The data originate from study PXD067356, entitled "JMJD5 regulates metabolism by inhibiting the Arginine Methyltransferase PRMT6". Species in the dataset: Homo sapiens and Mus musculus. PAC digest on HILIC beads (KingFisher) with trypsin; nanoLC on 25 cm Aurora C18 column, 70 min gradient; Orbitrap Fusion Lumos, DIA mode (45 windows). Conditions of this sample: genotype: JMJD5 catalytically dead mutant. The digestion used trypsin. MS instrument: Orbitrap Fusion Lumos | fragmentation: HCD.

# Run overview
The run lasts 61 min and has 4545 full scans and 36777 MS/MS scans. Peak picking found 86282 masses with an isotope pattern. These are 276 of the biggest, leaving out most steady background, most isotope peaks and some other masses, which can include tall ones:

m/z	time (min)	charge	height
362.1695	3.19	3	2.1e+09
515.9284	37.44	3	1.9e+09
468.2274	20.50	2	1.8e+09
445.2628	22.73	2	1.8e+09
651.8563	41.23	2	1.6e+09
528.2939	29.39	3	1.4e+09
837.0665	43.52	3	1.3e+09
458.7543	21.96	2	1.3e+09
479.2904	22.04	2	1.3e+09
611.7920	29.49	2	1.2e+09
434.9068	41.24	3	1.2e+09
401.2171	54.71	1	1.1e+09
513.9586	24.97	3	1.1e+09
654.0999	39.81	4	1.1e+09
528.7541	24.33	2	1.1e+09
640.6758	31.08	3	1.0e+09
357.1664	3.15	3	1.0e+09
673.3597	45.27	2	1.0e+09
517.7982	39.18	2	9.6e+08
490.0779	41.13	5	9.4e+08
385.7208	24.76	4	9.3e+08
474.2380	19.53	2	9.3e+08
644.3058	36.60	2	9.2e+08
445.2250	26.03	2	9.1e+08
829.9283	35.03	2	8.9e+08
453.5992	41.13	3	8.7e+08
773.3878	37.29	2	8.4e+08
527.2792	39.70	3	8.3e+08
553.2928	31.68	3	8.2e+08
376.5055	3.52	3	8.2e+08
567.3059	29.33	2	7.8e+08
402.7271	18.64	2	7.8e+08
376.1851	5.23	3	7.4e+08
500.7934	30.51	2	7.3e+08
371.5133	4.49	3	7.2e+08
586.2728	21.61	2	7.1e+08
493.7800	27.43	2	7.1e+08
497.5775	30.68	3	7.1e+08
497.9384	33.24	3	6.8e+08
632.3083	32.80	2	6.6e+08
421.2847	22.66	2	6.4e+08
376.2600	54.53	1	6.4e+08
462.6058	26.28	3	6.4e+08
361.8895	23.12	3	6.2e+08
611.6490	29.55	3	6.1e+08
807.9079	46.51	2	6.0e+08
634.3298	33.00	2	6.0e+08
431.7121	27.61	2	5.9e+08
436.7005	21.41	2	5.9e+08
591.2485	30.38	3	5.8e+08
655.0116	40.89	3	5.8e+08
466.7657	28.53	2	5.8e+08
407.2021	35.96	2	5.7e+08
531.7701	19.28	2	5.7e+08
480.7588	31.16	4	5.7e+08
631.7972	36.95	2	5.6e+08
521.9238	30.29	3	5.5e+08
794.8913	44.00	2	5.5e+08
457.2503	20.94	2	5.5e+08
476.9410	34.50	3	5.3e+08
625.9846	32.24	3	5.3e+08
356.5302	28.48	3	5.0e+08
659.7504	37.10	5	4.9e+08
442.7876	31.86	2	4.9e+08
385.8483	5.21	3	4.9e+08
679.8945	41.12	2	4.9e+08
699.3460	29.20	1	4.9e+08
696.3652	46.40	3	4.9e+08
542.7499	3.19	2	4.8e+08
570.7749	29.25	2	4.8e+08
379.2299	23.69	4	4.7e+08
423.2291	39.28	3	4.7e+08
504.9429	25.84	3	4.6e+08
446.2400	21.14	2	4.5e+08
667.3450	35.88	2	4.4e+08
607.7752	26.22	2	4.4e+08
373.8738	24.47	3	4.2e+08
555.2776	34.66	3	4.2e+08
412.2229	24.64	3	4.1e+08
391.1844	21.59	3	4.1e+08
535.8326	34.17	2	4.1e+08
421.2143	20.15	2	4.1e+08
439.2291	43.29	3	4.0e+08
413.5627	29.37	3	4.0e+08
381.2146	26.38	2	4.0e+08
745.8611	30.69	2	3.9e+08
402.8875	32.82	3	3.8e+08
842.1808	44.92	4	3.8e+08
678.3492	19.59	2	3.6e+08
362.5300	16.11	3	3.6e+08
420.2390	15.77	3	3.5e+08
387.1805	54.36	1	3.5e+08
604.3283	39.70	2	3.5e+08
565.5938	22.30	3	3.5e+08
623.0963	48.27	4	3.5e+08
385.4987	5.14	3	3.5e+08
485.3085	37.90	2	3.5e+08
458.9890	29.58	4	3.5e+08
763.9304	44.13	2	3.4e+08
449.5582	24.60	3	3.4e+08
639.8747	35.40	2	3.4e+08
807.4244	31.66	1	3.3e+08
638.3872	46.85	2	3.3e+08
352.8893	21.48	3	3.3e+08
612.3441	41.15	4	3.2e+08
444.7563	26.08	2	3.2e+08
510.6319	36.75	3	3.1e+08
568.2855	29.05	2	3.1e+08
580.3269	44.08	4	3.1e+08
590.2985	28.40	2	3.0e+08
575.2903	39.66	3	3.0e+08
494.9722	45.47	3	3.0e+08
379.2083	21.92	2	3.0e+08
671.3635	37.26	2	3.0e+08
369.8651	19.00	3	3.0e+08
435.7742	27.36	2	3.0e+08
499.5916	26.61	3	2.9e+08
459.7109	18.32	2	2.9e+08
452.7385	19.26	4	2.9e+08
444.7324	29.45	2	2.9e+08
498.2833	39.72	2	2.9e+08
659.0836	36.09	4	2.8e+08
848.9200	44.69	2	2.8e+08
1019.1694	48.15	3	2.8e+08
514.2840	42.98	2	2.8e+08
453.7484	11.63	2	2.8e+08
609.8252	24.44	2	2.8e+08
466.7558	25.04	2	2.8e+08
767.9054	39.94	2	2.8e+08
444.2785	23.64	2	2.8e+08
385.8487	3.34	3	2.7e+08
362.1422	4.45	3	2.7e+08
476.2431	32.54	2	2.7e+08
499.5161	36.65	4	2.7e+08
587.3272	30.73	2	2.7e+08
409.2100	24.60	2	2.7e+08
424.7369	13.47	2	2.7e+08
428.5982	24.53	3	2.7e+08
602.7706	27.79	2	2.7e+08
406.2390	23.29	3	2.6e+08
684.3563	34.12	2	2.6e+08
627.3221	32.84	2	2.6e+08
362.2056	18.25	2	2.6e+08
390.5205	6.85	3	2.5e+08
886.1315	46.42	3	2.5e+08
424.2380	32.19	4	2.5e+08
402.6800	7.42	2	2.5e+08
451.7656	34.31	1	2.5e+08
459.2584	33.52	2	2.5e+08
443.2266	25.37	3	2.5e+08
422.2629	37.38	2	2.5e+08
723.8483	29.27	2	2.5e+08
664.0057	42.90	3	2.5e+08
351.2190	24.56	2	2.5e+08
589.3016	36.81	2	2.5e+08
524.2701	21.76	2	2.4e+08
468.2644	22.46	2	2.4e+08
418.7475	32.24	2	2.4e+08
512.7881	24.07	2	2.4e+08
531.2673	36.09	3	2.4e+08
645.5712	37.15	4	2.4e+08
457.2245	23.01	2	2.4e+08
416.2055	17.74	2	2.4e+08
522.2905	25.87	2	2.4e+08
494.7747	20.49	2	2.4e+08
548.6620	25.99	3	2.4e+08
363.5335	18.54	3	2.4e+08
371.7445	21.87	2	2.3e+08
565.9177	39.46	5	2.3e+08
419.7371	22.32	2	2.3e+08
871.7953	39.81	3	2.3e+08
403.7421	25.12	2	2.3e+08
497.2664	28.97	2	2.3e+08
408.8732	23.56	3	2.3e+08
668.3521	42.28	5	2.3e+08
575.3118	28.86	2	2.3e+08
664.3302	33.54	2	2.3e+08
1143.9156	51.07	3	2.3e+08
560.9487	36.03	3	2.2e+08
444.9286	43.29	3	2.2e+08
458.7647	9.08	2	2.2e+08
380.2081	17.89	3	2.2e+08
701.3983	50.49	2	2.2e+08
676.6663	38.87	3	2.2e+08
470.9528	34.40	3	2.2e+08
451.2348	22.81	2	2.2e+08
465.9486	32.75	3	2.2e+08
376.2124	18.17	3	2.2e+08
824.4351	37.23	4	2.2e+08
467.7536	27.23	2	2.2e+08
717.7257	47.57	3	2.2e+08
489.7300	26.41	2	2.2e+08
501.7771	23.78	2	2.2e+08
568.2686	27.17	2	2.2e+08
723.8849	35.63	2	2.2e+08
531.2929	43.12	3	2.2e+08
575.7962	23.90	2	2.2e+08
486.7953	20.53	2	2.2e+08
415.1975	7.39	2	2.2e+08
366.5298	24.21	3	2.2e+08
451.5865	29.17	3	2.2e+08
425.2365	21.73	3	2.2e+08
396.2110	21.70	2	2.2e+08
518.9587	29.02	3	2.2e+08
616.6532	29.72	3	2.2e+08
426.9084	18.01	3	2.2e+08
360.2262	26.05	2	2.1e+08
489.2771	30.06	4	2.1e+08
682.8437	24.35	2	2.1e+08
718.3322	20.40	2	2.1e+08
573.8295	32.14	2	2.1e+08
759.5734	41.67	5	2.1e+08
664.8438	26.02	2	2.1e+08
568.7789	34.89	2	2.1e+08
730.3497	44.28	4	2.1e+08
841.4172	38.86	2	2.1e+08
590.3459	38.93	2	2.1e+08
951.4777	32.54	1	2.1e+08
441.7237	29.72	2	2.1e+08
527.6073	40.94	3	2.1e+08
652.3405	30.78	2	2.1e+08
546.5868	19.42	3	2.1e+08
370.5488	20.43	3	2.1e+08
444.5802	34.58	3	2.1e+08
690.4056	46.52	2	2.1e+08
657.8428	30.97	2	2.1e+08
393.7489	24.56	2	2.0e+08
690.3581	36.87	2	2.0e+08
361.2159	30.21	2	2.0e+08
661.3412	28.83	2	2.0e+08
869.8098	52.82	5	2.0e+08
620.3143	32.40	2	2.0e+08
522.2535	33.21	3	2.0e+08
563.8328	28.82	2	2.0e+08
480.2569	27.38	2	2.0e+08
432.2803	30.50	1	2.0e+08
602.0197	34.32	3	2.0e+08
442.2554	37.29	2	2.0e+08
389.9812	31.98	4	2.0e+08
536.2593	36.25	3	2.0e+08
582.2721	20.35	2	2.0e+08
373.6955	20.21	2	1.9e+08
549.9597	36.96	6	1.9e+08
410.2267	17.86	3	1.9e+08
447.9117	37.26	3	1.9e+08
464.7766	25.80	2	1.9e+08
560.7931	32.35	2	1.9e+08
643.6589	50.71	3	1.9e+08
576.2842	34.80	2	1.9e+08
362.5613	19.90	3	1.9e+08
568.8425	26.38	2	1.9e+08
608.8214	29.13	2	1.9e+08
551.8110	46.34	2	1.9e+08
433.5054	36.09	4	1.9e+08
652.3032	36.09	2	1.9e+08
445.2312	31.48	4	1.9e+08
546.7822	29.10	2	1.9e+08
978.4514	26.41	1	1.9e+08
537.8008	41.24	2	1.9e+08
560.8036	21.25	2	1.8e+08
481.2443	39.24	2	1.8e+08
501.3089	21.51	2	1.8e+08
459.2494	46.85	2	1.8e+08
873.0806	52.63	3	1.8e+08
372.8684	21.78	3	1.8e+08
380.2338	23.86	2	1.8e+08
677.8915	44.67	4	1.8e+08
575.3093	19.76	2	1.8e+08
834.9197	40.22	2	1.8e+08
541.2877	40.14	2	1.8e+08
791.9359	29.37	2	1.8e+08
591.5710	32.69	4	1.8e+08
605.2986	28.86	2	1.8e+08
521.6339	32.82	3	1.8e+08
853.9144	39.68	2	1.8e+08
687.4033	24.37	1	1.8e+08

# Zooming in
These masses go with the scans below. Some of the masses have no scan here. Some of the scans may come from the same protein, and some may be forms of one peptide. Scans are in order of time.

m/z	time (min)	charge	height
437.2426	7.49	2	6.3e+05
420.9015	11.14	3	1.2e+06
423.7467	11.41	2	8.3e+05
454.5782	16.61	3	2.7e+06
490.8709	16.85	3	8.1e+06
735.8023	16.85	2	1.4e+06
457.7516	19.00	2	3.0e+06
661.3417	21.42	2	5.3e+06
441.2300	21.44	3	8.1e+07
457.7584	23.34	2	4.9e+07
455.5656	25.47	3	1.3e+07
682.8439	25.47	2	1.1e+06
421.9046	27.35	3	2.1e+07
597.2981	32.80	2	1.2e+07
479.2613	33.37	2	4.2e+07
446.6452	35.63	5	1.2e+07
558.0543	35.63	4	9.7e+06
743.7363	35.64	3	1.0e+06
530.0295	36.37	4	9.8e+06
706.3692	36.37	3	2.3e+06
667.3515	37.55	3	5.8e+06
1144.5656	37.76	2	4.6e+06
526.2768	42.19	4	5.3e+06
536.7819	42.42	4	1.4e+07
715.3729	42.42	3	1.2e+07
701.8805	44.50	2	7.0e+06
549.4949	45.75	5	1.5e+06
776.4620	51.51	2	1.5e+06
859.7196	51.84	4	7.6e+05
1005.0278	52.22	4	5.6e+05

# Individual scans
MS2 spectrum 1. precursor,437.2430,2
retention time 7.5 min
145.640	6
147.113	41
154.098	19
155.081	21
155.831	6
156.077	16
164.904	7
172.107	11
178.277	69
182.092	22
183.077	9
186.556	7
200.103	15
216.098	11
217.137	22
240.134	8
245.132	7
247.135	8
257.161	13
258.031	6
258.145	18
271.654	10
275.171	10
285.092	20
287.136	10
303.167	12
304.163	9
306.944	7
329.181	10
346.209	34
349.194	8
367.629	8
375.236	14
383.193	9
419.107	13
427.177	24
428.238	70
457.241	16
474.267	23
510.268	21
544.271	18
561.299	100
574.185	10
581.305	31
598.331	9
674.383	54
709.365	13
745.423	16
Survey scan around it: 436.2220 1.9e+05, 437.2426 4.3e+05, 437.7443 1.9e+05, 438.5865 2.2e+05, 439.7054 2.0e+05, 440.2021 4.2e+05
Suggested sequence: QALSQAQK (0.99)
Source protein: TATA element modulatory factor (TMF1, P82094)
Labelled peaks:
- y1, 147.113
- a2, 172.107
- b2-H2O, 182.092
- b2-NH3, 183.077
- b2, 200.103
- int(SQ), 216.098
- y2-H2O, 257.161
- y2-NH3, 258.145
- y2, 275.171
- int(SQA), 287.136
- y3-NH3, 329.181
- y3, 346.209
- b4-NH3, 383.193
- precursor-H2O++, 428.238
- y4-NH3, 457.241
- y4, 474.267
- b5-H2O, 510.268
- y5-NH3, 544.271
- y5, 561.299
- b6-H2O, 581.305
- y6, 674.383
- b7-H2O, 709.365
- y7, 745.423

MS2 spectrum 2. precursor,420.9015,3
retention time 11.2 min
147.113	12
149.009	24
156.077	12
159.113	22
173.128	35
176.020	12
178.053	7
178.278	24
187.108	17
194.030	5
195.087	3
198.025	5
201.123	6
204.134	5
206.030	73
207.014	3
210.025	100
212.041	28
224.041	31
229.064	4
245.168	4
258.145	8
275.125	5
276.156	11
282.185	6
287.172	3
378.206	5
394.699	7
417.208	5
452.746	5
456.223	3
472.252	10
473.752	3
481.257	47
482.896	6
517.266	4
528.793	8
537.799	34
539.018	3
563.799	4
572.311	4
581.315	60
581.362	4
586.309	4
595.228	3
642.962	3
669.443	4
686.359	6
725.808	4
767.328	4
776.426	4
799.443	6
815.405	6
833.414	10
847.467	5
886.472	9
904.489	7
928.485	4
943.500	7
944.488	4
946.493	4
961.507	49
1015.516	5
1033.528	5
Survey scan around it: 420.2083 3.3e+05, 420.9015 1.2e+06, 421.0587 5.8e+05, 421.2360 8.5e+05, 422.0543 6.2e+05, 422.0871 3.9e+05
Suggested sequence: VSLGGASRKEEK (0.99)
Source protein: Ubiquitin-protein ligase E3C (UBE3C, Q15386)
Labelled peaks:
- y1, 147.113
- a2, 159.113
- b2, 187.108
- y2-H2O, 258.145
- y2, 276.156
- y8++, 452.746
- y9-H2O++, 472.252
- y9++, 481.257
- y10-H2O++, 528.793
- y10++, 537.799
- y11++, 581.315
- y6, 776.426
- y7, 847.467
- y8-H2O, 886.472
- y8, 904.489
- y9-H2O, 943.500
- y9-NH3, 944.488
- y9, 961.507

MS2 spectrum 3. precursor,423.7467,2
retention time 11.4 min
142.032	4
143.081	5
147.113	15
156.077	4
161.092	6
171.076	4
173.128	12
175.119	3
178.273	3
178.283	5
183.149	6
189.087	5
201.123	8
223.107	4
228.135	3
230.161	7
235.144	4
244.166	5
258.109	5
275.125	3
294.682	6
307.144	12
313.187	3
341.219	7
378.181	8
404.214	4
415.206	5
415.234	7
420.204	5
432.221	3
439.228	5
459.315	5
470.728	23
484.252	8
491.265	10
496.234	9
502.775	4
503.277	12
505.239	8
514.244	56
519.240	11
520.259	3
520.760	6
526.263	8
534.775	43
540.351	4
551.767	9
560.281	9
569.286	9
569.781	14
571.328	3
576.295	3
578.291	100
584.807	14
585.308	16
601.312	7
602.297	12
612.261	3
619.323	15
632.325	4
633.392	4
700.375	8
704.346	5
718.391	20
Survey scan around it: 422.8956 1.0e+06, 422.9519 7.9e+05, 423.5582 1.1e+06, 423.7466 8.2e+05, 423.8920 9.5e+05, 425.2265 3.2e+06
Suggested sequence: KVQLAC(+57.02)K (0.99)
Source protein: TATA element modulatory factor (TMF1, P82094)
Labelled peaks:
- y1, 147.113
- y2, 307.144
- y3, 378.181
- precursor-NH3++, 415.234
- y4, 491.265
- b5, 540.351
- y5-NH3, 602.297
- y5, 619.323
- b6, 700.375
- y6, 718.391

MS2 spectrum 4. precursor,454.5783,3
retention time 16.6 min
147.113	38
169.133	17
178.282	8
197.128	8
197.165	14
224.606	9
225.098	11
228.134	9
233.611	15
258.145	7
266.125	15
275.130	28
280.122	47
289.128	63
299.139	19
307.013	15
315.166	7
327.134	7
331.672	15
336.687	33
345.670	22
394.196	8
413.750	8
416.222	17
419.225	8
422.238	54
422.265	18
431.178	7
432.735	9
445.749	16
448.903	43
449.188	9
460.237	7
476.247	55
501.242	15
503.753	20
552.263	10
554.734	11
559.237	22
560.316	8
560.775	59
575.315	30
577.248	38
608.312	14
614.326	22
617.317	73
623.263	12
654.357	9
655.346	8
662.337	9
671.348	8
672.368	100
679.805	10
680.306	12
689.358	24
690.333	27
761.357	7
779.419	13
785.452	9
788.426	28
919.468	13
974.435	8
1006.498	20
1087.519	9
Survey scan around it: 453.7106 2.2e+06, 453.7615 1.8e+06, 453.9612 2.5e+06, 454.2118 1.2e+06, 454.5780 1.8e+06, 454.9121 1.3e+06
Suggested sequence: KLNSMVERQEK (0.99)
Source protein: TATA element modulatory factor (TMF1, P82094)
Labelled peaks:
- y1, 147.113
- y2-H2O, 258.145
- int(LNS), 315.166
- precursor-NH3+++, 448.903
- y7++, 460.237
- y8++, 503.753
- y9-NH3++, 552.263
- y4, 560.316
- y9++, 560.775
- b10++, 608.312
- y10++, 617.317
- y5-H2O, 671.348
- y5, 689.358
- y6, 788.426
- y7, 919.468
- y8, 1006.498
Likely interfering peptide: HSHSQLPVGTGNK [z=3] - b2 225.098, y4 419.225, b4 449.188, y5 476.247, y6 575.315, b5 577.248, y7 672.368, b6 690.333, y8 785.452

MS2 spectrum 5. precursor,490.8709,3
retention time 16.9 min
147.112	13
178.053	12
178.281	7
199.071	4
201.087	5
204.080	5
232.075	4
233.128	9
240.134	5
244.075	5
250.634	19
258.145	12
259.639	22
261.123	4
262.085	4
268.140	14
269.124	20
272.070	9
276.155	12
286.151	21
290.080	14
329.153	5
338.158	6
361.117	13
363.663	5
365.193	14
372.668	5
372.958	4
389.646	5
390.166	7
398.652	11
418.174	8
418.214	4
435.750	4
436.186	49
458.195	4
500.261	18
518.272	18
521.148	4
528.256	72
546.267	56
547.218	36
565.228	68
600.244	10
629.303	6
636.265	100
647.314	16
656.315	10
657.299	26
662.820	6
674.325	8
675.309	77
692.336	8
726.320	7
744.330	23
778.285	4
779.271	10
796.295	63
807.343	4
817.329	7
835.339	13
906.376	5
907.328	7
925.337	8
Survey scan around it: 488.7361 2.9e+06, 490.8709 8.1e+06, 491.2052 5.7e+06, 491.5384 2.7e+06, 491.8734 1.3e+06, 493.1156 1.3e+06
Suggested sequence: ERPYEC(+57.02)AEC(+57.02)EK (0.99)
Source protein: Zinc finger protein 282 (ZNF282, Q9UDV7)
Labelled peaks:
- y1, 147.112
- int(AE), 201.087
- int(C(+57.02)A-CO), 204.080
- int(C(+57.02)A), 232.075
- int(PY-CO), 233.128
- y2-H2O, 258.145
- int(PY), 261.123
- int(EC(+57.02)-CO), 262.085
- b2-H2O, 268.140
- b2-NH3, 269.124
- int(EC(+57.02)-H2O), 272.070
- y2, 276.155
- b2, 286.151
- int(EC(+57.02)), 290.080
- b5-H2O++, 329.153
- b5++, 338.158
- int(EC(+57.02)A), 361.117
- b3-H2O, 365.193
- y6-H2O++, 389.646
- int(PYE), 390.166
- y6++, 398.652
- b6++, 418.174
- y3, 436.186
- a4, 518.272
- int(C(+57.02)AEC(+57.02)), 521.148
- b4-H2O, 528.256
- b4, 546.267
- y4-H2O, 547.218
- y4, 565.228
- y5, 636.265
- a5, 647.314
- b5-H2O, 657.299
- b5, 675.309
- y6-H2O, 778.285
- y6-NH3, 779.271
- y6, 796.295
- a6, 807.343
- b6-H2O, 817.329
- b6, 835.339
- b7, 906.376
- y7-H2O, 907.328
- y7, 925.337

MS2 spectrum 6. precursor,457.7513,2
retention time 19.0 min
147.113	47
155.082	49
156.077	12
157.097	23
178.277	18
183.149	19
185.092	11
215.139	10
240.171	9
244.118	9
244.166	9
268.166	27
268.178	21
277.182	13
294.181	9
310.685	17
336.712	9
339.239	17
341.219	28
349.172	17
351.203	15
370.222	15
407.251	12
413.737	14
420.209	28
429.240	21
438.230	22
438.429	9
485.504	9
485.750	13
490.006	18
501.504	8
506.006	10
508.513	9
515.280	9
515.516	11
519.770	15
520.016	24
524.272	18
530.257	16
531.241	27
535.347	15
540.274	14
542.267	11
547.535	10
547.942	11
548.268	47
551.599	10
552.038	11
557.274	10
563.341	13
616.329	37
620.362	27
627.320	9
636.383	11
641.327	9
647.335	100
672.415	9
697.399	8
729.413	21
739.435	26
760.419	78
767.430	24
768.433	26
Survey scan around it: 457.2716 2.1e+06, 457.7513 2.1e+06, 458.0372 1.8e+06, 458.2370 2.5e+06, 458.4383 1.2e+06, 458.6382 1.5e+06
Suggested sequence: SPITSSPPK isolated at M+1 (0.90)
Source protein: Protein lin-52 homolog (LIN52, Q52LA3)
Labelled peaks:
- y1, 147.113
- a2, 157.097
- b2, 185.092
- y2, 244.166
- y3, 341.219
- y8++, 413.737
- y5, 515.280
- y6, 616.329
- y7, 729.413

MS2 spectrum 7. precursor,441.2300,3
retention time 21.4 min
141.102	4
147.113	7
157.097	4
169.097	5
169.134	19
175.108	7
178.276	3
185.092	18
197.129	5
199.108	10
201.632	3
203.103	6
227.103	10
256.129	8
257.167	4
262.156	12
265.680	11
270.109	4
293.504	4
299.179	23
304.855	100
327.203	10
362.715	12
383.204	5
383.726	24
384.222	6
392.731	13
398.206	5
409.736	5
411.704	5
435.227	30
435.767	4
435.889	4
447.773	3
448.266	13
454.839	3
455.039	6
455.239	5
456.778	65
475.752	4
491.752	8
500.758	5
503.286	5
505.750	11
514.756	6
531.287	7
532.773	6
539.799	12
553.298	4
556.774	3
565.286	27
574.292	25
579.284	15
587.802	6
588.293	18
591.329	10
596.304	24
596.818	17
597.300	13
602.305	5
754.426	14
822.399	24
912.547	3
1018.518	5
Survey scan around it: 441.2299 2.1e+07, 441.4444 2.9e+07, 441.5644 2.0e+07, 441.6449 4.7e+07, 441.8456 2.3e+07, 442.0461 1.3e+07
Suggested sequence: ENGWRARSAFK (0.90)
Source protein: tRNA (cytidine(32)/guanosine(34)-2'-O)-methyltransferase (FTSJ1, Q9UET6)
Labelled peaks:
- y1, 147.113
- y7-NH3++, 409.736
- precursor-H2O+++, 435.227
- b9-H2O++, 505.750
- b9++, 514.756
- y9-NH3++, 531.287
- y9++, 539.799
- b10-H2O++, 579.284
- b10++, 588.293
- y5-NH3, 591.329
- y10++, 596.818

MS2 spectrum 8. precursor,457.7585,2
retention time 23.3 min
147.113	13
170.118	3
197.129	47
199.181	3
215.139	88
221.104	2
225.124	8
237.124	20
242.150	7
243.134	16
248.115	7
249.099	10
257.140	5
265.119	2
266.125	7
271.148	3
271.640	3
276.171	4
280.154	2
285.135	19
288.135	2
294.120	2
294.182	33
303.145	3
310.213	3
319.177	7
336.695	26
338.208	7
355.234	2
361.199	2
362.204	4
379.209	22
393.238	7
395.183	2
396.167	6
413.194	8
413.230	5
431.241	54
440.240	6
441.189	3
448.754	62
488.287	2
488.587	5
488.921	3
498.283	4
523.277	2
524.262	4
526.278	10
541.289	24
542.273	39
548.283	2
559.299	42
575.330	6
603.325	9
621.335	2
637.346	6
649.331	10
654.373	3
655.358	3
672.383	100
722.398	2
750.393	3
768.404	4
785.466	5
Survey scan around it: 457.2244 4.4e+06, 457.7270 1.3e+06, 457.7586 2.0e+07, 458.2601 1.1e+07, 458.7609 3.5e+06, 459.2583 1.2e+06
Suggested sequence: EIIQHFK (0.99)
Source protein: tRNA (cytidine(32)/guanosine(34)-2'-O)-methyltransferase (FTSJ1, Q9UET6)
Labelled peaks:
- y1, 147.113
- a2, 215.139
- b2-H2O, 225.124
- int(IQ), 242.150
- b2, 243.134
- int(HF-CO), 257.140
- int(QH), 266.125
- y4-NH3++, 271.640
- y2-H2O, 276.171
- y4++, 280.154
- int(HF), 285.135
- y2, 294.182
- y5++, 336.695
- b3-H2O, 338.208
- int(IIQ), 355.234
- int(IQH), 379.209
- y6++, 393.238
- int(QHF), 413.194
- y3-H2O, 413.230
- y3, 431.241
- precursor-H2O++, 448.754
- int(IQHF), 526.278
- y4-H2O, 541.289
- y4-NH3, 542.273
- y4, 559.299
- b5-H2O, 603.325
- b5, 621.335
- y5-NH3, 655.358
- y5, 672.383
- b6-H2O, 750.393
- b6, 768.404
- y6, 785.466

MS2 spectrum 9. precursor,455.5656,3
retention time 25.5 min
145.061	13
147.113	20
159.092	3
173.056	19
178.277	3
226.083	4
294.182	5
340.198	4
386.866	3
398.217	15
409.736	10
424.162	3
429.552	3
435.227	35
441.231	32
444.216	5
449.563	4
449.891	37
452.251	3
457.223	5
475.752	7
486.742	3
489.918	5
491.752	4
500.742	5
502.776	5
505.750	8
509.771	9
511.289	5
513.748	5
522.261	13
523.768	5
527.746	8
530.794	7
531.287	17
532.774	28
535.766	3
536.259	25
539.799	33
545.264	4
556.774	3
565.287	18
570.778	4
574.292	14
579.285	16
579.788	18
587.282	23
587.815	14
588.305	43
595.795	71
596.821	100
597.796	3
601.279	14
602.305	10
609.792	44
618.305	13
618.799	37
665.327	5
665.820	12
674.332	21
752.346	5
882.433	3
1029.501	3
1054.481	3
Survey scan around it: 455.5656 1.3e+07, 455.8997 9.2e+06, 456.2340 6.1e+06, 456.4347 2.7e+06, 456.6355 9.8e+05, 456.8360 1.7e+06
Compared with scan 7, the neutral mass is about 43.01 Da heavier. Shared peaks include that scan's y1, y9++ and y10++. Shifted by that mass, divided by the ion's charge: scan 7's b9++ to 536.259, b10++ to 609.792.
Suggested sequence: (+43.01)-ENGWRARSAFK (0.90)
Source protein: tRNA (cytidine(32)/guanosine(34)-2'-O)-methyltransferase (FTSJ1, Q9UET6)
Labelled peaks:
- a1, 145.061
- y1, 147.113
- imm W, 159.092
- b1, 173.056
- y2, 294.182
- y6++, 340.198
- y10+++, 398.217
- y7-NH3++, 409.736
- y4-NH3, 435.227
- precursor-H2O+++, 449.563
- precursor-NH3+++, 449.891
- y4, 452.251
- b7++, 457.223
- b8++, 500.742
- y8-NH3++, 502.776
- y8++, 511.289
- b9-NH3++, 527.746
- y9-H2O++, 530.794
- y9-NH3++, 531.287
- b9++, 536.259
- y9++, 539.799
- y10-H2O++, 587.815
- y10-NH3++, 588.305
- y10++, 596.821
- b10-NH3++, 601.279
- b10++, 609.792
- b9-NH3, 1054.481

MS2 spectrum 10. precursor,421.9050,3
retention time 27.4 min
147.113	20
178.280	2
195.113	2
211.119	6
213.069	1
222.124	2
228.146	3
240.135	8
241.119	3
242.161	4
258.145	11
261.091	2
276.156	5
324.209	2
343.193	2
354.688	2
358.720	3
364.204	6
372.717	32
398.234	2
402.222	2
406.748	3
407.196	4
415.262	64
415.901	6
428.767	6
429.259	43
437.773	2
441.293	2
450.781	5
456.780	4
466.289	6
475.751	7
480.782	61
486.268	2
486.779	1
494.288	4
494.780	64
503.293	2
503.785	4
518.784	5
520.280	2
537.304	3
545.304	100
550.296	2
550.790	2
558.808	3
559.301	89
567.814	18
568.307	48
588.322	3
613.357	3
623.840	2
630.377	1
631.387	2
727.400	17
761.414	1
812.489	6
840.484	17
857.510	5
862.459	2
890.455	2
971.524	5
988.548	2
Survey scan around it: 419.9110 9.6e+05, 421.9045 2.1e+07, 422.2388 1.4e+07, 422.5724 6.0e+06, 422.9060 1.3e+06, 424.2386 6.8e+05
Suggested sequence: ARVRFNLMEK (0.99)
Source protein: Splicing factor 3B subunit 5 (SF3B5, Q9BWJ5)
Labelled peaks:
- y1, 147.113
- b2-NH3, 211.119
- b2, 228.146
- b4++, 242.161
- y2-H2O, 258.145
- int(ME), 261.091
- y2, 276.156
- b6-NH3++, 364.204
- b6++, 372.717
- y3, 407.196
- precursor-H2O+++, 415.901
- b7++, 429.259
- b4-NH3, 466.289
- b8-NH3++, 486.268
- b8++, 494.780
- y8++, 518.784
- y4, 520.280
- b9-H2O++, 550.296
- b9-NH3++, 550.790
- b9++, 559.301
- y9-NH3++, 588.322
- b5-NH3, 613.357
- b6-NH3, 727.400
- b7-NH3, 840.484
- b7, 857.510
- b8-NH3, 971.524
- b8, 988.548

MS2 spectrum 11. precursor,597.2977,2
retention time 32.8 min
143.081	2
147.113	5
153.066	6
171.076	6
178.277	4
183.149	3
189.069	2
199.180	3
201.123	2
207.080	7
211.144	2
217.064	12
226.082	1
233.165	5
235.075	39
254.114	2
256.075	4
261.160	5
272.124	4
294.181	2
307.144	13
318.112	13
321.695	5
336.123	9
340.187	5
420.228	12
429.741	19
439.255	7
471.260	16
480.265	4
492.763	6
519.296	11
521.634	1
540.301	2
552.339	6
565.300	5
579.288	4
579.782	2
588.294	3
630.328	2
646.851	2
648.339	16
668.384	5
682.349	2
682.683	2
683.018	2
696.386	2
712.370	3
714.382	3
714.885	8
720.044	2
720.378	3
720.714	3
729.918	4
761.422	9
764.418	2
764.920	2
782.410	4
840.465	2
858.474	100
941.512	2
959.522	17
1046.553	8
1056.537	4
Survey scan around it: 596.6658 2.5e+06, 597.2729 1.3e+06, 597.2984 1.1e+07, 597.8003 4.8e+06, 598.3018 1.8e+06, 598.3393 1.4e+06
Suggested sequence: M(+15.99)STPIEVLC(+57.02)K (0.99)
Source protein: Casein kinase I isoform epsilon (CSNK1E, P49674) (or a close relative)
Labelled peaks:
- y1, 147.113
- b2-CH4SO, 171.076
- int(PI-CO), 183.149
- a2, 207.080
- int(PI), 211.144
- b2-H2O, 217.064
- b2, 235.075
- b3-CH4SO, 272.124
- y2, 307.144
- b3-H2O, 318.112
- b3, 336.123
- int(PIE), 340.187
- y3, 420.228
- y7++, 429.741
- int(PIEV), 439.255
- y8-H2O++, 471.260
- y8++, 480.265
- y4, 519.296
- int(PIEVL), 552.339
- precursor-CH4SO++, 565.300
- precursor-H2O++, 588.294
- y5-H2O, 630.328
- y5, 648.339
- int(PIEVLC(+57.02)), 712.370
- y6, 761.422
- y7-H2O, 840.465
- y7, 858.474
- y8-H2O, 941.512
- y8, 959.522
- y9, 1046.553

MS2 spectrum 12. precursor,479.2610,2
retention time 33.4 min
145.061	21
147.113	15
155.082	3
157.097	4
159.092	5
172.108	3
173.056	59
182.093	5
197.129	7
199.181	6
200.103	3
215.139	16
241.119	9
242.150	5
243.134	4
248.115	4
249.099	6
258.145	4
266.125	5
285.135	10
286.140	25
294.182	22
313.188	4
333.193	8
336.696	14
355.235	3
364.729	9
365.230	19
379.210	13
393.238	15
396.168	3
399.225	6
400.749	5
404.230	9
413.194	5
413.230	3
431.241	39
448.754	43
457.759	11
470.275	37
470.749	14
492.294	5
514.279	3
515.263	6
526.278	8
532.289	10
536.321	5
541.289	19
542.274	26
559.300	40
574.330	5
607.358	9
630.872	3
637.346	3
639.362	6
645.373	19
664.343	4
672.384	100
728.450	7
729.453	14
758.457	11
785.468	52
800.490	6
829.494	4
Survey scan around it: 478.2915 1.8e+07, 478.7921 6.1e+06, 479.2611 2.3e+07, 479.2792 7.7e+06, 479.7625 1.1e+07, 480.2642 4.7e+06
Against scan 8, the neutral mass is about 43.00 Da heavier. Recurring here: that scan's y1, y2, y3, y4, y5, y5++, y6 and y6++. Shifted by that mass: that scan's b2 to 286.140, b5 to 664.343.
Suggested sequence: (+43.01)-EIIQHFK (0.90)
Source protein: tRNA (cytidine(32)/guanosine(34)-2'-O)-methyltransferase (FTSJ1, Q9UET6)
Labelled peaks:
- a1, 145.061
- y1, 147.113
- b1, 173.056
- int(IQ), 242.150
- a2, 258.145
- int(QH), 266.125
- int(HF), 285.135
- b2, 286.140
- y2, 294.182
- y5++, 336.696
- int(IIQ), 355.235
- int(IQH), 379.210
- y6++, 393.238
- b3, 399.225
- int(QHF), 413.194
- y3-H2O, 413.230
- y3, 431.241
- precursor-NH3++, 470.749
- int(IIQH), 492.294
- int(IQHF), 526.278
- y4-H2O, 541.289
- y4-NH3, 542.274
- y4, 559.300
- b5, 664.343
- y5, 672.384
- y6, 785.468

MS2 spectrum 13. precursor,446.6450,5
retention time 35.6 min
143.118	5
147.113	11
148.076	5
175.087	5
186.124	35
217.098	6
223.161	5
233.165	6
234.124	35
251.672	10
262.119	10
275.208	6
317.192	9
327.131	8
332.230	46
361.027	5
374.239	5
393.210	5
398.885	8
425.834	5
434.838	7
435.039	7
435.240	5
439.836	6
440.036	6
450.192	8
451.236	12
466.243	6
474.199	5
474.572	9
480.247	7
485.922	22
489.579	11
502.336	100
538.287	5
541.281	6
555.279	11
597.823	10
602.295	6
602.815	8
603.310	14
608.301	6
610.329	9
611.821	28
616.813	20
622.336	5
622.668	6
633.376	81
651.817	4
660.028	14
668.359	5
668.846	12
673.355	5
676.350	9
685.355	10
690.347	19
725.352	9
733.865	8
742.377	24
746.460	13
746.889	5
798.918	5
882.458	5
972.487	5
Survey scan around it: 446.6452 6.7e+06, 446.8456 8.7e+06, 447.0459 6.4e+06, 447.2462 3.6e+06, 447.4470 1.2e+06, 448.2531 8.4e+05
Suggested sequence: NFIHRDVKPDNFLMGLGKK (0.99)
Source protein: Casein kinase I isoform epsilon (CSNK1E, P49674) (or a close relative)
Labelled peaks:
- y1, 147.113
- int(GK), 186.124
- y4++, 223.161
- a2, 234.124
- y5++, 251.672
- b2, 262.119
- y2, 275.208
- y6++, 317.192
- int(PDN), 327.131
- y3, 332.230
- int(PDNF), 474.199
- y5, 502.336
- b10-H2O++, 602.815
- b10-NH3++, 603.310
- y11++, 610.329
- b10++, 611.821
- y6, 633.376
- b5, 668.359
- b11++, 668.846
- b12-NH3++, 733.865
- b12++, 742.377
- y7, 746.460
- b13++, 798.918
- b7, 882.458

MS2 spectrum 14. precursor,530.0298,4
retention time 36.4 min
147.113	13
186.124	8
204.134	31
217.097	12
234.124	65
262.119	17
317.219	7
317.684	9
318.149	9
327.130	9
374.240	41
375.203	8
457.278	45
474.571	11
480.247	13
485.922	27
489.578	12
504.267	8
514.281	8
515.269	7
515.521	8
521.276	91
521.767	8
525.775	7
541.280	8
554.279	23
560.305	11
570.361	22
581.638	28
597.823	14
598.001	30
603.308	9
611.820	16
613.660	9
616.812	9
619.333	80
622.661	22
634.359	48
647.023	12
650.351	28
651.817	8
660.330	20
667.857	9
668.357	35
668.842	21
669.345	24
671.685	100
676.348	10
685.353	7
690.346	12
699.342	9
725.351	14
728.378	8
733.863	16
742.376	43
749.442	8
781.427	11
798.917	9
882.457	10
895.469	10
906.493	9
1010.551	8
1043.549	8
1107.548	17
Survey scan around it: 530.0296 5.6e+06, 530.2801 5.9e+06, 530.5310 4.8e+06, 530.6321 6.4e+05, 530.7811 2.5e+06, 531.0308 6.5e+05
Compared with scan 13, this peptide measures about 112.10 Da lighter. The peaks in common include scan 13's b2, b5, b7, b10++, b11++, b12++, b13++ and y1. Shifted by that mass, divided by the ion's charge: that scan's y6 to 521.276 (y5 here), y7 to 634.359 (y6 here), y11++ to 554.279 (y10++ here).
Suggested sequence: NFIHRDVKPDNFLM(+15.99)GLGK (0.99)
Source protein: Casein kinase I isoform epsilon (CSNK1E, P49674) (or a close relative)
Labelled peaks:
- y1, 147.113
- y2-H2O, 186.124
- y2, 204.134
- a2, 234.124
- b2, 262.119
- y3, 317.219
- y6++, 317.684
- int(LM(+15.99)G), 318.149
- int(PDN), 327.130
- y4, 374.240
- b3, 375.203
- y5-CH4SO, 457.278
- y5, 521.276
- precursor-NH3++++, 525.775
- y10++, 554.279
- y6-CH4SO, 570.361
- y15+++, 581.638
- b10-NH3++, 603.308
- b10++, 611.820
- y16+++, 619.333
- y6, 634.359
- b5-H2O, 650.351
- b11-NH3++, 660.330
- y12++, 667.857
- b5, 668.357
- b11++, 668.842
- b11++ iso1, 669.345
- b12-NH3++, 733.863
- b12++, 742.376
- y7, 781.427
- b13++, 798.917
- b7, 882.457
- y8, 895.469
- b8, 1010.551
- y10-CH4SO, 1043.549
- y10, 1107.548

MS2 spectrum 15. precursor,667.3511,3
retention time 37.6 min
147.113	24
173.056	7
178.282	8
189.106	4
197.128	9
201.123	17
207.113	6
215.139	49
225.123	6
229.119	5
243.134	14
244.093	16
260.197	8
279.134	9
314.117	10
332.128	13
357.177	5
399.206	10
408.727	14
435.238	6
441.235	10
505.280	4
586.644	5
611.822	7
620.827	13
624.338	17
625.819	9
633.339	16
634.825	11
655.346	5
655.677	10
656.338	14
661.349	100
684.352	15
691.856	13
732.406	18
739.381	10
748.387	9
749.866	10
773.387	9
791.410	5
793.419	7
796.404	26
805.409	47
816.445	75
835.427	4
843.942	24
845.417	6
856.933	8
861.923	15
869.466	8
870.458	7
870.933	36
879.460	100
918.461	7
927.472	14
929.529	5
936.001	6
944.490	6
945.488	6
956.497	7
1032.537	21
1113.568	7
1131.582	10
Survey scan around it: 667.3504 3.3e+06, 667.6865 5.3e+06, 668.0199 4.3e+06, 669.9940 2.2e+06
Suggested sequence: ELATVRTIC(+57.02)SHVQNMIK (0.99)
Source protein: Large ribosomal subunit protein uL6 (RPL9, P32969)
Labelled peaks:
- y1, 147.113
- int(TV), 201.123
- a2, 215.139
- b2-H2O, 225.123
- b2, 243.134
- y2, 260.197
- y7++, 435.238
- y4, 505.280
- y15+++, 586.644
- y16+++, 624.338
- b11-H2O++, 625.819
- y5, 633.339
- b11++, 634.825
- precursor-H2O+++, 661.349
- b12++, 684.352
- y6, 732.406
- b13-H2O++, 739.381
- b13++, 748.387
- y13++, 793.419
- b14-H2O++, 796.404
- b14++, 805.409
- y14-NH3++, 835.427
- y14++, 843.942
- b15-H2O++, 861.923
- y7, 869.466
- y15-H2O++, 870.458
- b15++, 870.933
- y15++, 879.460
- b16-H2O++, 918.461
- b16++, 927.472
- y16++, 936.001
- y8, 956.497
- b10-H2O, 1113.568
- b10, 1131.582

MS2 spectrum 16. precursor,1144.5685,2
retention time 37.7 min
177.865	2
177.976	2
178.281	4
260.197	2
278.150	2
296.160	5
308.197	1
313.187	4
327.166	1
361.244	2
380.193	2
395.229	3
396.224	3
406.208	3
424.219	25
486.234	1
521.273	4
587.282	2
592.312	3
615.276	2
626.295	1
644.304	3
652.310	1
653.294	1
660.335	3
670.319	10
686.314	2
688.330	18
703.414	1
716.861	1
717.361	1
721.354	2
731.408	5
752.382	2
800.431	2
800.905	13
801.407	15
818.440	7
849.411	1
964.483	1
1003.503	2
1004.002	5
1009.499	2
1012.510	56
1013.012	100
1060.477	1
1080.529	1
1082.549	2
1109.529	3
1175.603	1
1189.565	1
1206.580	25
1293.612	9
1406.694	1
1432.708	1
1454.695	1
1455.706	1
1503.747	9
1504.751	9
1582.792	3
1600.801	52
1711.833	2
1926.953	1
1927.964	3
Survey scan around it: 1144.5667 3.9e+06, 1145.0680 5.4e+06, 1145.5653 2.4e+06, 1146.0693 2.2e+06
Suggested sequence: YTPPTQPPISPPYQEAC(+57.02)TLK (0.99)
Source protein: tRNA (cytidine(32)/guanosine(34)-2'-O)-methyltransferase (FTSJ1, Q9UET6)
Labelled peaks:
- y2, 260.197
- int(TPP-H2O), 278.150
- int(TPP), 296.160
- int(PPI), 308.197
- int(PTQ), 327.166
- y3, 361.244
- int(PPIS), 395.229
- int(PPTQ), 424.219
- int(PPYQ), 486.234
- y4, 521.273
- y5, 592.312
- int(PPYQE), 615.276
- a6, 660.335
- b6-H2O, 670.319
- int(PPYQEA), 686.314
- b6, 688.330
- y6, 721.354
- y13++, 752.382
- y14++, 800.905
- y14++ iso1, 801.407
- y7, 849.411
- y18-H2O++, 1003.503
- y18-NH3++, 1004.002
- y18++, 1012.510
- y18++ iso1, 1013.012
- b10, 1082.549
- y9, 1109.529
- y10-NH3, 1189.565
- y10, 1206.580
- y11, 1293.612
- y12, 1406.694
- y13, 1503.747
- y13 iso1, 1504.751
- y14-H2O, 1582.792
- y14, 1600.801
- y15-NH3, 1711.833
- y17, 1926.953
- y17 iso1, 1927.964

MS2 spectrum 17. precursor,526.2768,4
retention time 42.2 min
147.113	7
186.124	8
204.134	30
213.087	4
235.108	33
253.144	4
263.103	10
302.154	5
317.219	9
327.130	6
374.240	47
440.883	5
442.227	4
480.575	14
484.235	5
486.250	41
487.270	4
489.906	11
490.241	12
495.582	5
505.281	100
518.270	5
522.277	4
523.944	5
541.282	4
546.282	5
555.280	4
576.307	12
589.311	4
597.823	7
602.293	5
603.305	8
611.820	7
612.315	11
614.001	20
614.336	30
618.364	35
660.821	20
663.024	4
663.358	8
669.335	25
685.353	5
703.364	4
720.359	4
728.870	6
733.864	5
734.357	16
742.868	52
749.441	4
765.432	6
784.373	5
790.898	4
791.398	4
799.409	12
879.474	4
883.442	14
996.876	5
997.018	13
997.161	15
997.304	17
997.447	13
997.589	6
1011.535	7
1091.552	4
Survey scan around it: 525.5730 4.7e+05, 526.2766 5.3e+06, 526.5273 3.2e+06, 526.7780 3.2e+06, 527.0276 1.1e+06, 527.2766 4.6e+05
Against scan 14, this peptide measures about 15.01 Da lighter. Recurring here: scan 14's y1, y2, y3 and y4.
Suggested sequence: N(+0.98)FIHRDVKPDNFLMGLGK (0.95)
Source protein: Casein kinase I isoform epsilon (CSNK1E, P49674) (or a close relative)
Labelled peaks:
- y1, 147.113
- y2-H2O, 186.124
- y2, 204.134
- int(PD), 213.087
- a2, 235.108
- y5++, 253.144
- b2, 263.103
- int(LMG), 302.154
- y3, 317.219
- int(PDN), 327.130
- y4, 374.240
- b7++, 442.227
- b12+++, 495.582
- y5, 505.281
- int(IHRD), 522.277
- y10++, 546.282
- y15+++, 576.307
- b10-H2O++, 603.305
- b10++, 612.315
- y16+++, 614.001
- y16+++ iso1, 614.336
- y6, 618.364
- b11-NH3++, 660.821
- y17+++, 663.024
- y17+++ iso1, 663.358
- b12-H2O++, 733.864
- b12-NH3++, 734.357
- b12++, 742.868
- y7, 765.432
- b6, 784.373
- b13-NH3++, 790.898
- b13-NH3++ iso1, 791.398
- b13++, 799.409
- y8, 879.474
- b7, 883.442
- b8, 1011.535
- y10, 1091.552

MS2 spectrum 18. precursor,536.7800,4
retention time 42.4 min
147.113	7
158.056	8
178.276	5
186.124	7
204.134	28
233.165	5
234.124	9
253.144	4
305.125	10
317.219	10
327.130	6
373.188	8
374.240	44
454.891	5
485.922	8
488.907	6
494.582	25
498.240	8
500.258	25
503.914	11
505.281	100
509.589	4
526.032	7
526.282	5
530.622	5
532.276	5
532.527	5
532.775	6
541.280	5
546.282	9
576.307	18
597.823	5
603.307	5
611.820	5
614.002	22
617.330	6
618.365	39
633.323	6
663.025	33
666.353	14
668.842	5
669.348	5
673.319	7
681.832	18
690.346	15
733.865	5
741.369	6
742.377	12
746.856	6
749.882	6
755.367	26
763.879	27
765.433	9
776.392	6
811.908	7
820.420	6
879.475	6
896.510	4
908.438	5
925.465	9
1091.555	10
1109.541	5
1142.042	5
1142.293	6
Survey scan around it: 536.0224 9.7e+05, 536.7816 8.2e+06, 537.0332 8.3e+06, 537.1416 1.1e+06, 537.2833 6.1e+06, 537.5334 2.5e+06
Against scan 14, this peptide measures about 27.00 Da heavier. Shared peaks include that scan's y1, y2, y3 and y4.
Suggested sequence: (+43.01)-NFIHRDVKPDNFLMGLGK (0.85); else anything else (0.15)
Source protein: Casein kinase I isoform epsilon (CSNK1E, P49674) (or a close relative)
Labelled peaks:
- y1, 147.113
- b1, 158.056
- y2-H2O, 186.124
- y2, 204.134
- y5++, 253.144
- b2, 305.125
- y3, 317.219
- int(PDN), 327.130
- y4, 374.240
- y5, 505.281
- b12+++, 509.589
- y14+++, 530.622
- precursor-H2O++++, 532.276
- precursor-NH3++++, 532.527
- precursor-NH3++++ iso1, 532.775
- y10++, 546.282
- y15+++, 576.307
- y16+++, 614.002
- y6, 618.365
- b10++, 633.323
- y17+++, 663.025
- b11-NH3++, 681.832
- b11++, 690.346
- b12-NH3++, 755.367
- b12++, 763.879
- y7, 765.433
- b13-NH3++, 811.908
- b13++, 820.420
- y8, 879.475
- b7-NH3, 908.438
- b7, 925.465
- y10, 1091.555

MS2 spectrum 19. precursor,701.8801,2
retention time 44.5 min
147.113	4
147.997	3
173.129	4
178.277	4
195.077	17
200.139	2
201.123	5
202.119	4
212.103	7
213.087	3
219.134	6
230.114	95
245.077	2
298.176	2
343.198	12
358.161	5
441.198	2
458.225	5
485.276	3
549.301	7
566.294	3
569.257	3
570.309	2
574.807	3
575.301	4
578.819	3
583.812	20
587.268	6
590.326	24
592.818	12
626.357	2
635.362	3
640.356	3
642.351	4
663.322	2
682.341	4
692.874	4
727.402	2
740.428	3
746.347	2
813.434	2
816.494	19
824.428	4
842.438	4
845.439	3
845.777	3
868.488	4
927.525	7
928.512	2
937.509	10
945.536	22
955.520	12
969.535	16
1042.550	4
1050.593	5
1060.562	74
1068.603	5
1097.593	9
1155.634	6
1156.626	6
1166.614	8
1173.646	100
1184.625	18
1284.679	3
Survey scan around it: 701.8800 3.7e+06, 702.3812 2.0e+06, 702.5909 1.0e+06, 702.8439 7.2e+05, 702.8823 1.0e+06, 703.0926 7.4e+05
Suggested sequence: TQIDELLRQSLS (0.99)
Source protein: TATA element modulatory factor (TMF1, P82094)
Labelled peaks:
- y2-H2O, 201.123
- a2, 202.119
- b2-H2O, 212.103
- b2-NH3, 213.087
- y2, 219.134
- b2, 230.114
- int(DE), 245.077
- b3, 343.198
- int(IDE), 358.161
- b4-NH3, 441.198
- b4, 458.225
- b8++, 485.276
- b9++, 549.301
- b5-H2O, 569.257
- y10-NH3++, 578.819
- b10-H2O++, 583.812
- b5, 587.268
- y5, 590.326
- b10++, 592.818
- b11-H2O++, 640.356
- y11-H2O++, 642.351
- b6-H2O, 682.341
- precursor-H2O++, 692.874
- b7, 813.434
- y7, 816.494
- y8-H2O, 927.525
- y8-NH3, 928.512
- y8, 945.536
- b8, 969.535
- y9-H2O, 1042.550
- y9, 1060.562
- b9, 1097.593
- y10-H2O, 1155.634
- y10-NH3, 1156.626
- b10-H2O, 1166.614
- y10, 1173.646
- b10, 1184.625
- y11-NH3, 1284.679

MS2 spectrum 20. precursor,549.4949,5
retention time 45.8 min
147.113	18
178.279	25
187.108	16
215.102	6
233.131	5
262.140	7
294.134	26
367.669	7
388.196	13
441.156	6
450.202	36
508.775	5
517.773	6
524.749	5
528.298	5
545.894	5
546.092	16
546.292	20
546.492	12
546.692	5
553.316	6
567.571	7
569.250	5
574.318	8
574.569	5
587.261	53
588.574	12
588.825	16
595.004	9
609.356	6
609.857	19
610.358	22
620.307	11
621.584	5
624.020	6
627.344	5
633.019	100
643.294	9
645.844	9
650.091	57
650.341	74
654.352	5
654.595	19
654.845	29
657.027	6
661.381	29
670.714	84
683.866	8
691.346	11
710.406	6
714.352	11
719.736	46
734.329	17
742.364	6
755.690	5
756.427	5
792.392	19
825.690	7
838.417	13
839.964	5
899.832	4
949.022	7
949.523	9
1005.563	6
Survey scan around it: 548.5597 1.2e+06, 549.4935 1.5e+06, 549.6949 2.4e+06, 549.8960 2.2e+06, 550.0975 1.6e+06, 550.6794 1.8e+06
Suggested sequence: FREGERPSLRLQLLSNLFHGMDK (0.90)
Source protein: Eukaryotic translation initiation factor 3 subunit M (EIF3M, Q7L2H7)
Labelled peaks:
- y1, 147.113
- y2, 262.140
- y5++, 294.134
- y6++, 367.669
- b6++, 388.196
- int(HGMD), 441.156
- y4, 450.202
- y9++, 524.749
- b13+++, 528.298
- precursor-H2O^5, 545.894
- precursor-NH3^5, 546.092
- precursor-NH3^5 iso1, 546.292
- precursor-NH3^5 iso2, 546.492
- precursor-NH3^5 iso3, 546.692
- y5-H2O, 569.250
- y5, 587.261
- b15+++, 595.004
- b16+++, 633.019
- y17+++, 657.027
- b17+++, 670.714
- b18+++, 719.736
- y6, 734.329
- b16++, 949.022
- b16++ iso1, 949.523
- b17++, 1005.563

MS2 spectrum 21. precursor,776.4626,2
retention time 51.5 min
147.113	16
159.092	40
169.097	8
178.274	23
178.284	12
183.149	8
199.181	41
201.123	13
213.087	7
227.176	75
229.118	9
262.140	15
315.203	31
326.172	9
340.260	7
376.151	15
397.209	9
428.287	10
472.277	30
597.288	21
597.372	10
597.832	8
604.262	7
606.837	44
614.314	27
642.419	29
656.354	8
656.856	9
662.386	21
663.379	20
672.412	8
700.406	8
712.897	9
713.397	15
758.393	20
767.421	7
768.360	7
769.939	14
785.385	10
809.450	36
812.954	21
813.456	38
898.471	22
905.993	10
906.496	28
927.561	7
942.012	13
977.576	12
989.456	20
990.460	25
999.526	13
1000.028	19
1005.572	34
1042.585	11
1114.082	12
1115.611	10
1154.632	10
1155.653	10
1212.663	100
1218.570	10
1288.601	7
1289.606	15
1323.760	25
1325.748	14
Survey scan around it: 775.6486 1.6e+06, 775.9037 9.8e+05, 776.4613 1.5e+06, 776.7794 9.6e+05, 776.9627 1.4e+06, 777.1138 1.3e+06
Suggested sequence: ILLPDTNLMLLPAK (0.99)
Source protein: Sacsin (SACS, Q9NZJ4)
Labelled peaks:
- y1, 147.113
- a2, 199.181
- y2-NH3, 201.123
- b2, 227.176
- y3, 315.203
- int(LPD), 326.172
- b3, 340.260
- y4, 428.287
- y11-H2O++, 597.832
- y11++, 606.837
- y12++, 663.379
- y6, 672.412
- y10, 1115.611
- y11, 1212.663
- y12, 1325.748
Likely interfering peptide: KLEENPYDLDAWSILIREAQNQPIDK [z=4] - y2 262.140, y4 472.277, b5 614.314, b8 989.456, b11 1288.601

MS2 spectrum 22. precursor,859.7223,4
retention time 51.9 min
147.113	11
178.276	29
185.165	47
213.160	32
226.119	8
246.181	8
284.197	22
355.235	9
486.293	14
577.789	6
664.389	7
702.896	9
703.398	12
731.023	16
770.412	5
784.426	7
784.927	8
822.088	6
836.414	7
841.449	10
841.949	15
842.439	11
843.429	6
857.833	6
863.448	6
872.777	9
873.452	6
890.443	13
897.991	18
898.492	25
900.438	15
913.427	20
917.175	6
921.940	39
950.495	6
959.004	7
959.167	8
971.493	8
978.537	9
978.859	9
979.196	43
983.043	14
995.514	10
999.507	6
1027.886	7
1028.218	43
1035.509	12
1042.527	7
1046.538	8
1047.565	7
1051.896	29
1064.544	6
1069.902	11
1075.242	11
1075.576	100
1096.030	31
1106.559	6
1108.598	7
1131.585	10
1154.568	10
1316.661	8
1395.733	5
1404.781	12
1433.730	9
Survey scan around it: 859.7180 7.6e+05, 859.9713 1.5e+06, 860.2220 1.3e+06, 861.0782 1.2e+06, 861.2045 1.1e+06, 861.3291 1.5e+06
Suggested sequence: LVAAFGELRSLADQGIINYPYSTREVVNIVK (0.90)
Source protein: von Willebrand factor A domain-containing protein 8 (VWA8, A3KMH1)
Labelled peaks:
- y1, 147.113
- a2, 185.165
- b2, 213.160
- y2, 246.181
- b3, 284.197
- b4, 355.235
- y12++, 702.896
- y12++ iso1, 703.398
- y13++, 784.426
- y13++ iso1, 784.927
- y14++, 841.449
- y14++ iso1, 841.949
- y15++, 897.991
- y15++ iso1, 898.492
- y26+++, 978.859
- y17++, 983.043
- y27+++, 1027.886
- y29+++, 1075.242
- y20-NH3++, 1131.585
- y12, 1404.781

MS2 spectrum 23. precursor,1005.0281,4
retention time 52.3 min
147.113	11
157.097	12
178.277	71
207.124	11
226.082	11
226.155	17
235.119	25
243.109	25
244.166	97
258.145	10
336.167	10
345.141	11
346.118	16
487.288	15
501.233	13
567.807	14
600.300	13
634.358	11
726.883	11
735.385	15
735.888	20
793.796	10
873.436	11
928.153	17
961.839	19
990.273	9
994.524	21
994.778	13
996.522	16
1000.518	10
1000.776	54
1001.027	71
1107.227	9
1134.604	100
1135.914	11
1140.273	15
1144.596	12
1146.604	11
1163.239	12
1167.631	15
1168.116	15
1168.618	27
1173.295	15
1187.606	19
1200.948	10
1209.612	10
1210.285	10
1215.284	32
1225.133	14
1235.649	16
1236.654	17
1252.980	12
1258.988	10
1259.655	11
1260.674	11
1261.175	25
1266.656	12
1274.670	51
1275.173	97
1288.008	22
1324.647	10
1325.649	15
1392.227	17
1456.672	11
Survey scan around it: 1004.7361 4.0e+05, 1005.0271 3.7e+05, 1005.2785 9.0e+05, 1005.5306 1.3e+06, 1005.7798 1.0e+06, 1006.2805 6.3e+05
Suggested sequence: (+43.01)-LTDQVMQNPRVLAALQERLDNVPHTPSSYIETLPK (0.40); else anything else (0.60)
Source protein: Nucleosome assembly protein 1-like 4 (NAP1L4, Q99733), if the peptide is right
Labelled peaks:
- y1, 147.113
- b1, 157.097
- y2-H2O, 226.155
- y2, 244.166
- b2, 258.145
- int(PHT), 336.167
- int(TDQ), 345.141
- b4, 501.233
- y10++, 567.807
- b5, 600.300
- y13++, 735.385
- y13++ iso1, 735.888
- b24+++, 928.153
- b25+++, 961.839
- precursor-H2O++++, 1000.518
- precursor-NH3++++, 1000.776
- precursor-NH3++++ iso1, 1001.027
- y10, 1134.604
- b20++, 1168.116
- b20++ iso1, 1168.618
- b21++, 1225.133
- y11, 1235.649
- y11 iso1, 1236.654
- b22++, 1274.670
- b22++ iso1, 1275.173

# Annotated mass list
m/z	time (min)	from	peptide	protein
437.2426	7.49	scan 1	QALSQAQK	TMF1
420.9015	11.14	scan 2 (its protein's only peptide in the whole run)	VSLGGASRKEEK	UBE3C (rests on one peptide)
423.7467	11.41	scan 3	KVQLAC(+57.02)K	TMF1
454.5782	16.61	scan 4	KLNSMVERQEK	TMF1
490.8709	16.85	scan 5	ERPYEC(+57.02)AEC(+57.02)EK	ZNF282
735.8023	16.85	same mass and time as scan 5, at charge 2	ERPYEC(+57.02)AEC(+57.02)EK	ZNF282
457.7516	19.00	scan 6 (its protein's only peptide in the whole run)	SPITSSPPK isolated at M+1	LIN52 (rests on one peptide)
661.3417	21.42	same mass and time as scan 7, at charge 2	ENGWRARSAFK	FTSJ1
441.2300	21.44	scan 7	ENGWRARSAFK	FTSJ1
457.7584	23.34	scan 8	EIIQHFK	FTSJ1
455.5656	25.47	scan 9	(+43.01)-ENGWRARSAFK	FTSJ1
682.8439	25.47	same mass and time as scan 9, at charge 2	(+43.01)-ENGWRARSAFK	FTSJ1
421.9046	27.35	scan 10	ARVRFNLMEK	SF3B5
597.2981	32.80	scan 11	M(+15.99)STPIEVLC(+57.02)K	CSNK1E (or a close relative)
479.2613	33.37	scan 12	(+43.01)-EIIQHFK	FTSJ1
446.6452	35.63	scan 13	NFIHRDVKPDNFLMGLGKK	CSNK1E (or a close relative)
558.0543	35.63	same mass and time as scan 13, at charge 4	NFIHRDVKPDNFLMGLGKK	CSNK1E (or a close relative)
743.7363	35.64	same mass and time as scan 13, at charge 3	NFIHRDVKPDNFLMGLGKK	CSNK1E (or a close relative)
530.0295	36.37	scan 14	NFIHRDVKPDNFLM(+15.99)GLGK	CSNK1E (or a close relative)
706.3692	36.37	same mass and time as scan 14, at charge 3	NFIHRDVKPDNFLM(+15.99)GLGK	CSNK1E (or a close relative)
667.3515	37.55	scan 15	ELATVRTIC(+57.02)SHVQNMIK	RPL9
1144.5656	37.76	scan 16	YTPPTQPPISPPYQEAC(+57.02)TLK	FTSJ1
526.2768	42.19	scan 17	N(+0.98)FIHRDVKPDNFLMGLGK	CSNK1E (or a close relative)
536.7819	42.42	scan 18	(+43.01)-NFIHRDVKPDNFLMGLGK	CSNK1E (or a close relative)
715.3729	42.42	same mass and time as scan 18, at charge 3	(+43.01)-NFIHRDVKPDNFLMGLGK	CSNK1E (or a close relative)
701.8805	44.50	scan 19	TQIDELLRQSLS	TMF1
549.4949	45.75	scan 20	FREGERPSLRLQLLSNLFHGMDK	EIF3M
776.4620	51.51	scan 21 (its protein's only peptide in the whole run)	ILLPDTNLMLLPAK	SACS (rests on one peptide)
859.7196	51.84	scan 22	LVAAFGELRSLADQGIINYPYSTREVVNIVK	VWA8
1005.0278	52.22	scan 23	(+43.01)-LTDQVMQNPRVLAALQERLDNVPHTPSSYIETLPK (only a guess)	NAP1L4, if the peptide is right

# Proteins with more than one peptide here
- Scans 1, 3, 4 and 19: 4 peptides of TATA element modulatory factor (TMF1, P82094). These scans cover residues 15-22, 513-519, 627-637 and 1082-1093 of its 1093 residues.
- Scans 7, 8, 9, 12 and 16: 3 peptides of tRNA (cytidine(32)/guanosine(34)-2'-O)-methyltransferase (FTSJ1, Q9UET6). These scans cover residues 18-28, 100-106 and 262-281 of its 329 residues.
- Scans 11, 13, 14, 17 and 18: 3 peptides of Casein kinase I isoform epsilon (CSNK1E, P49674). These scans cover residues 123-141 and 233-242 of its 416 residues. Each could also come from a close relative.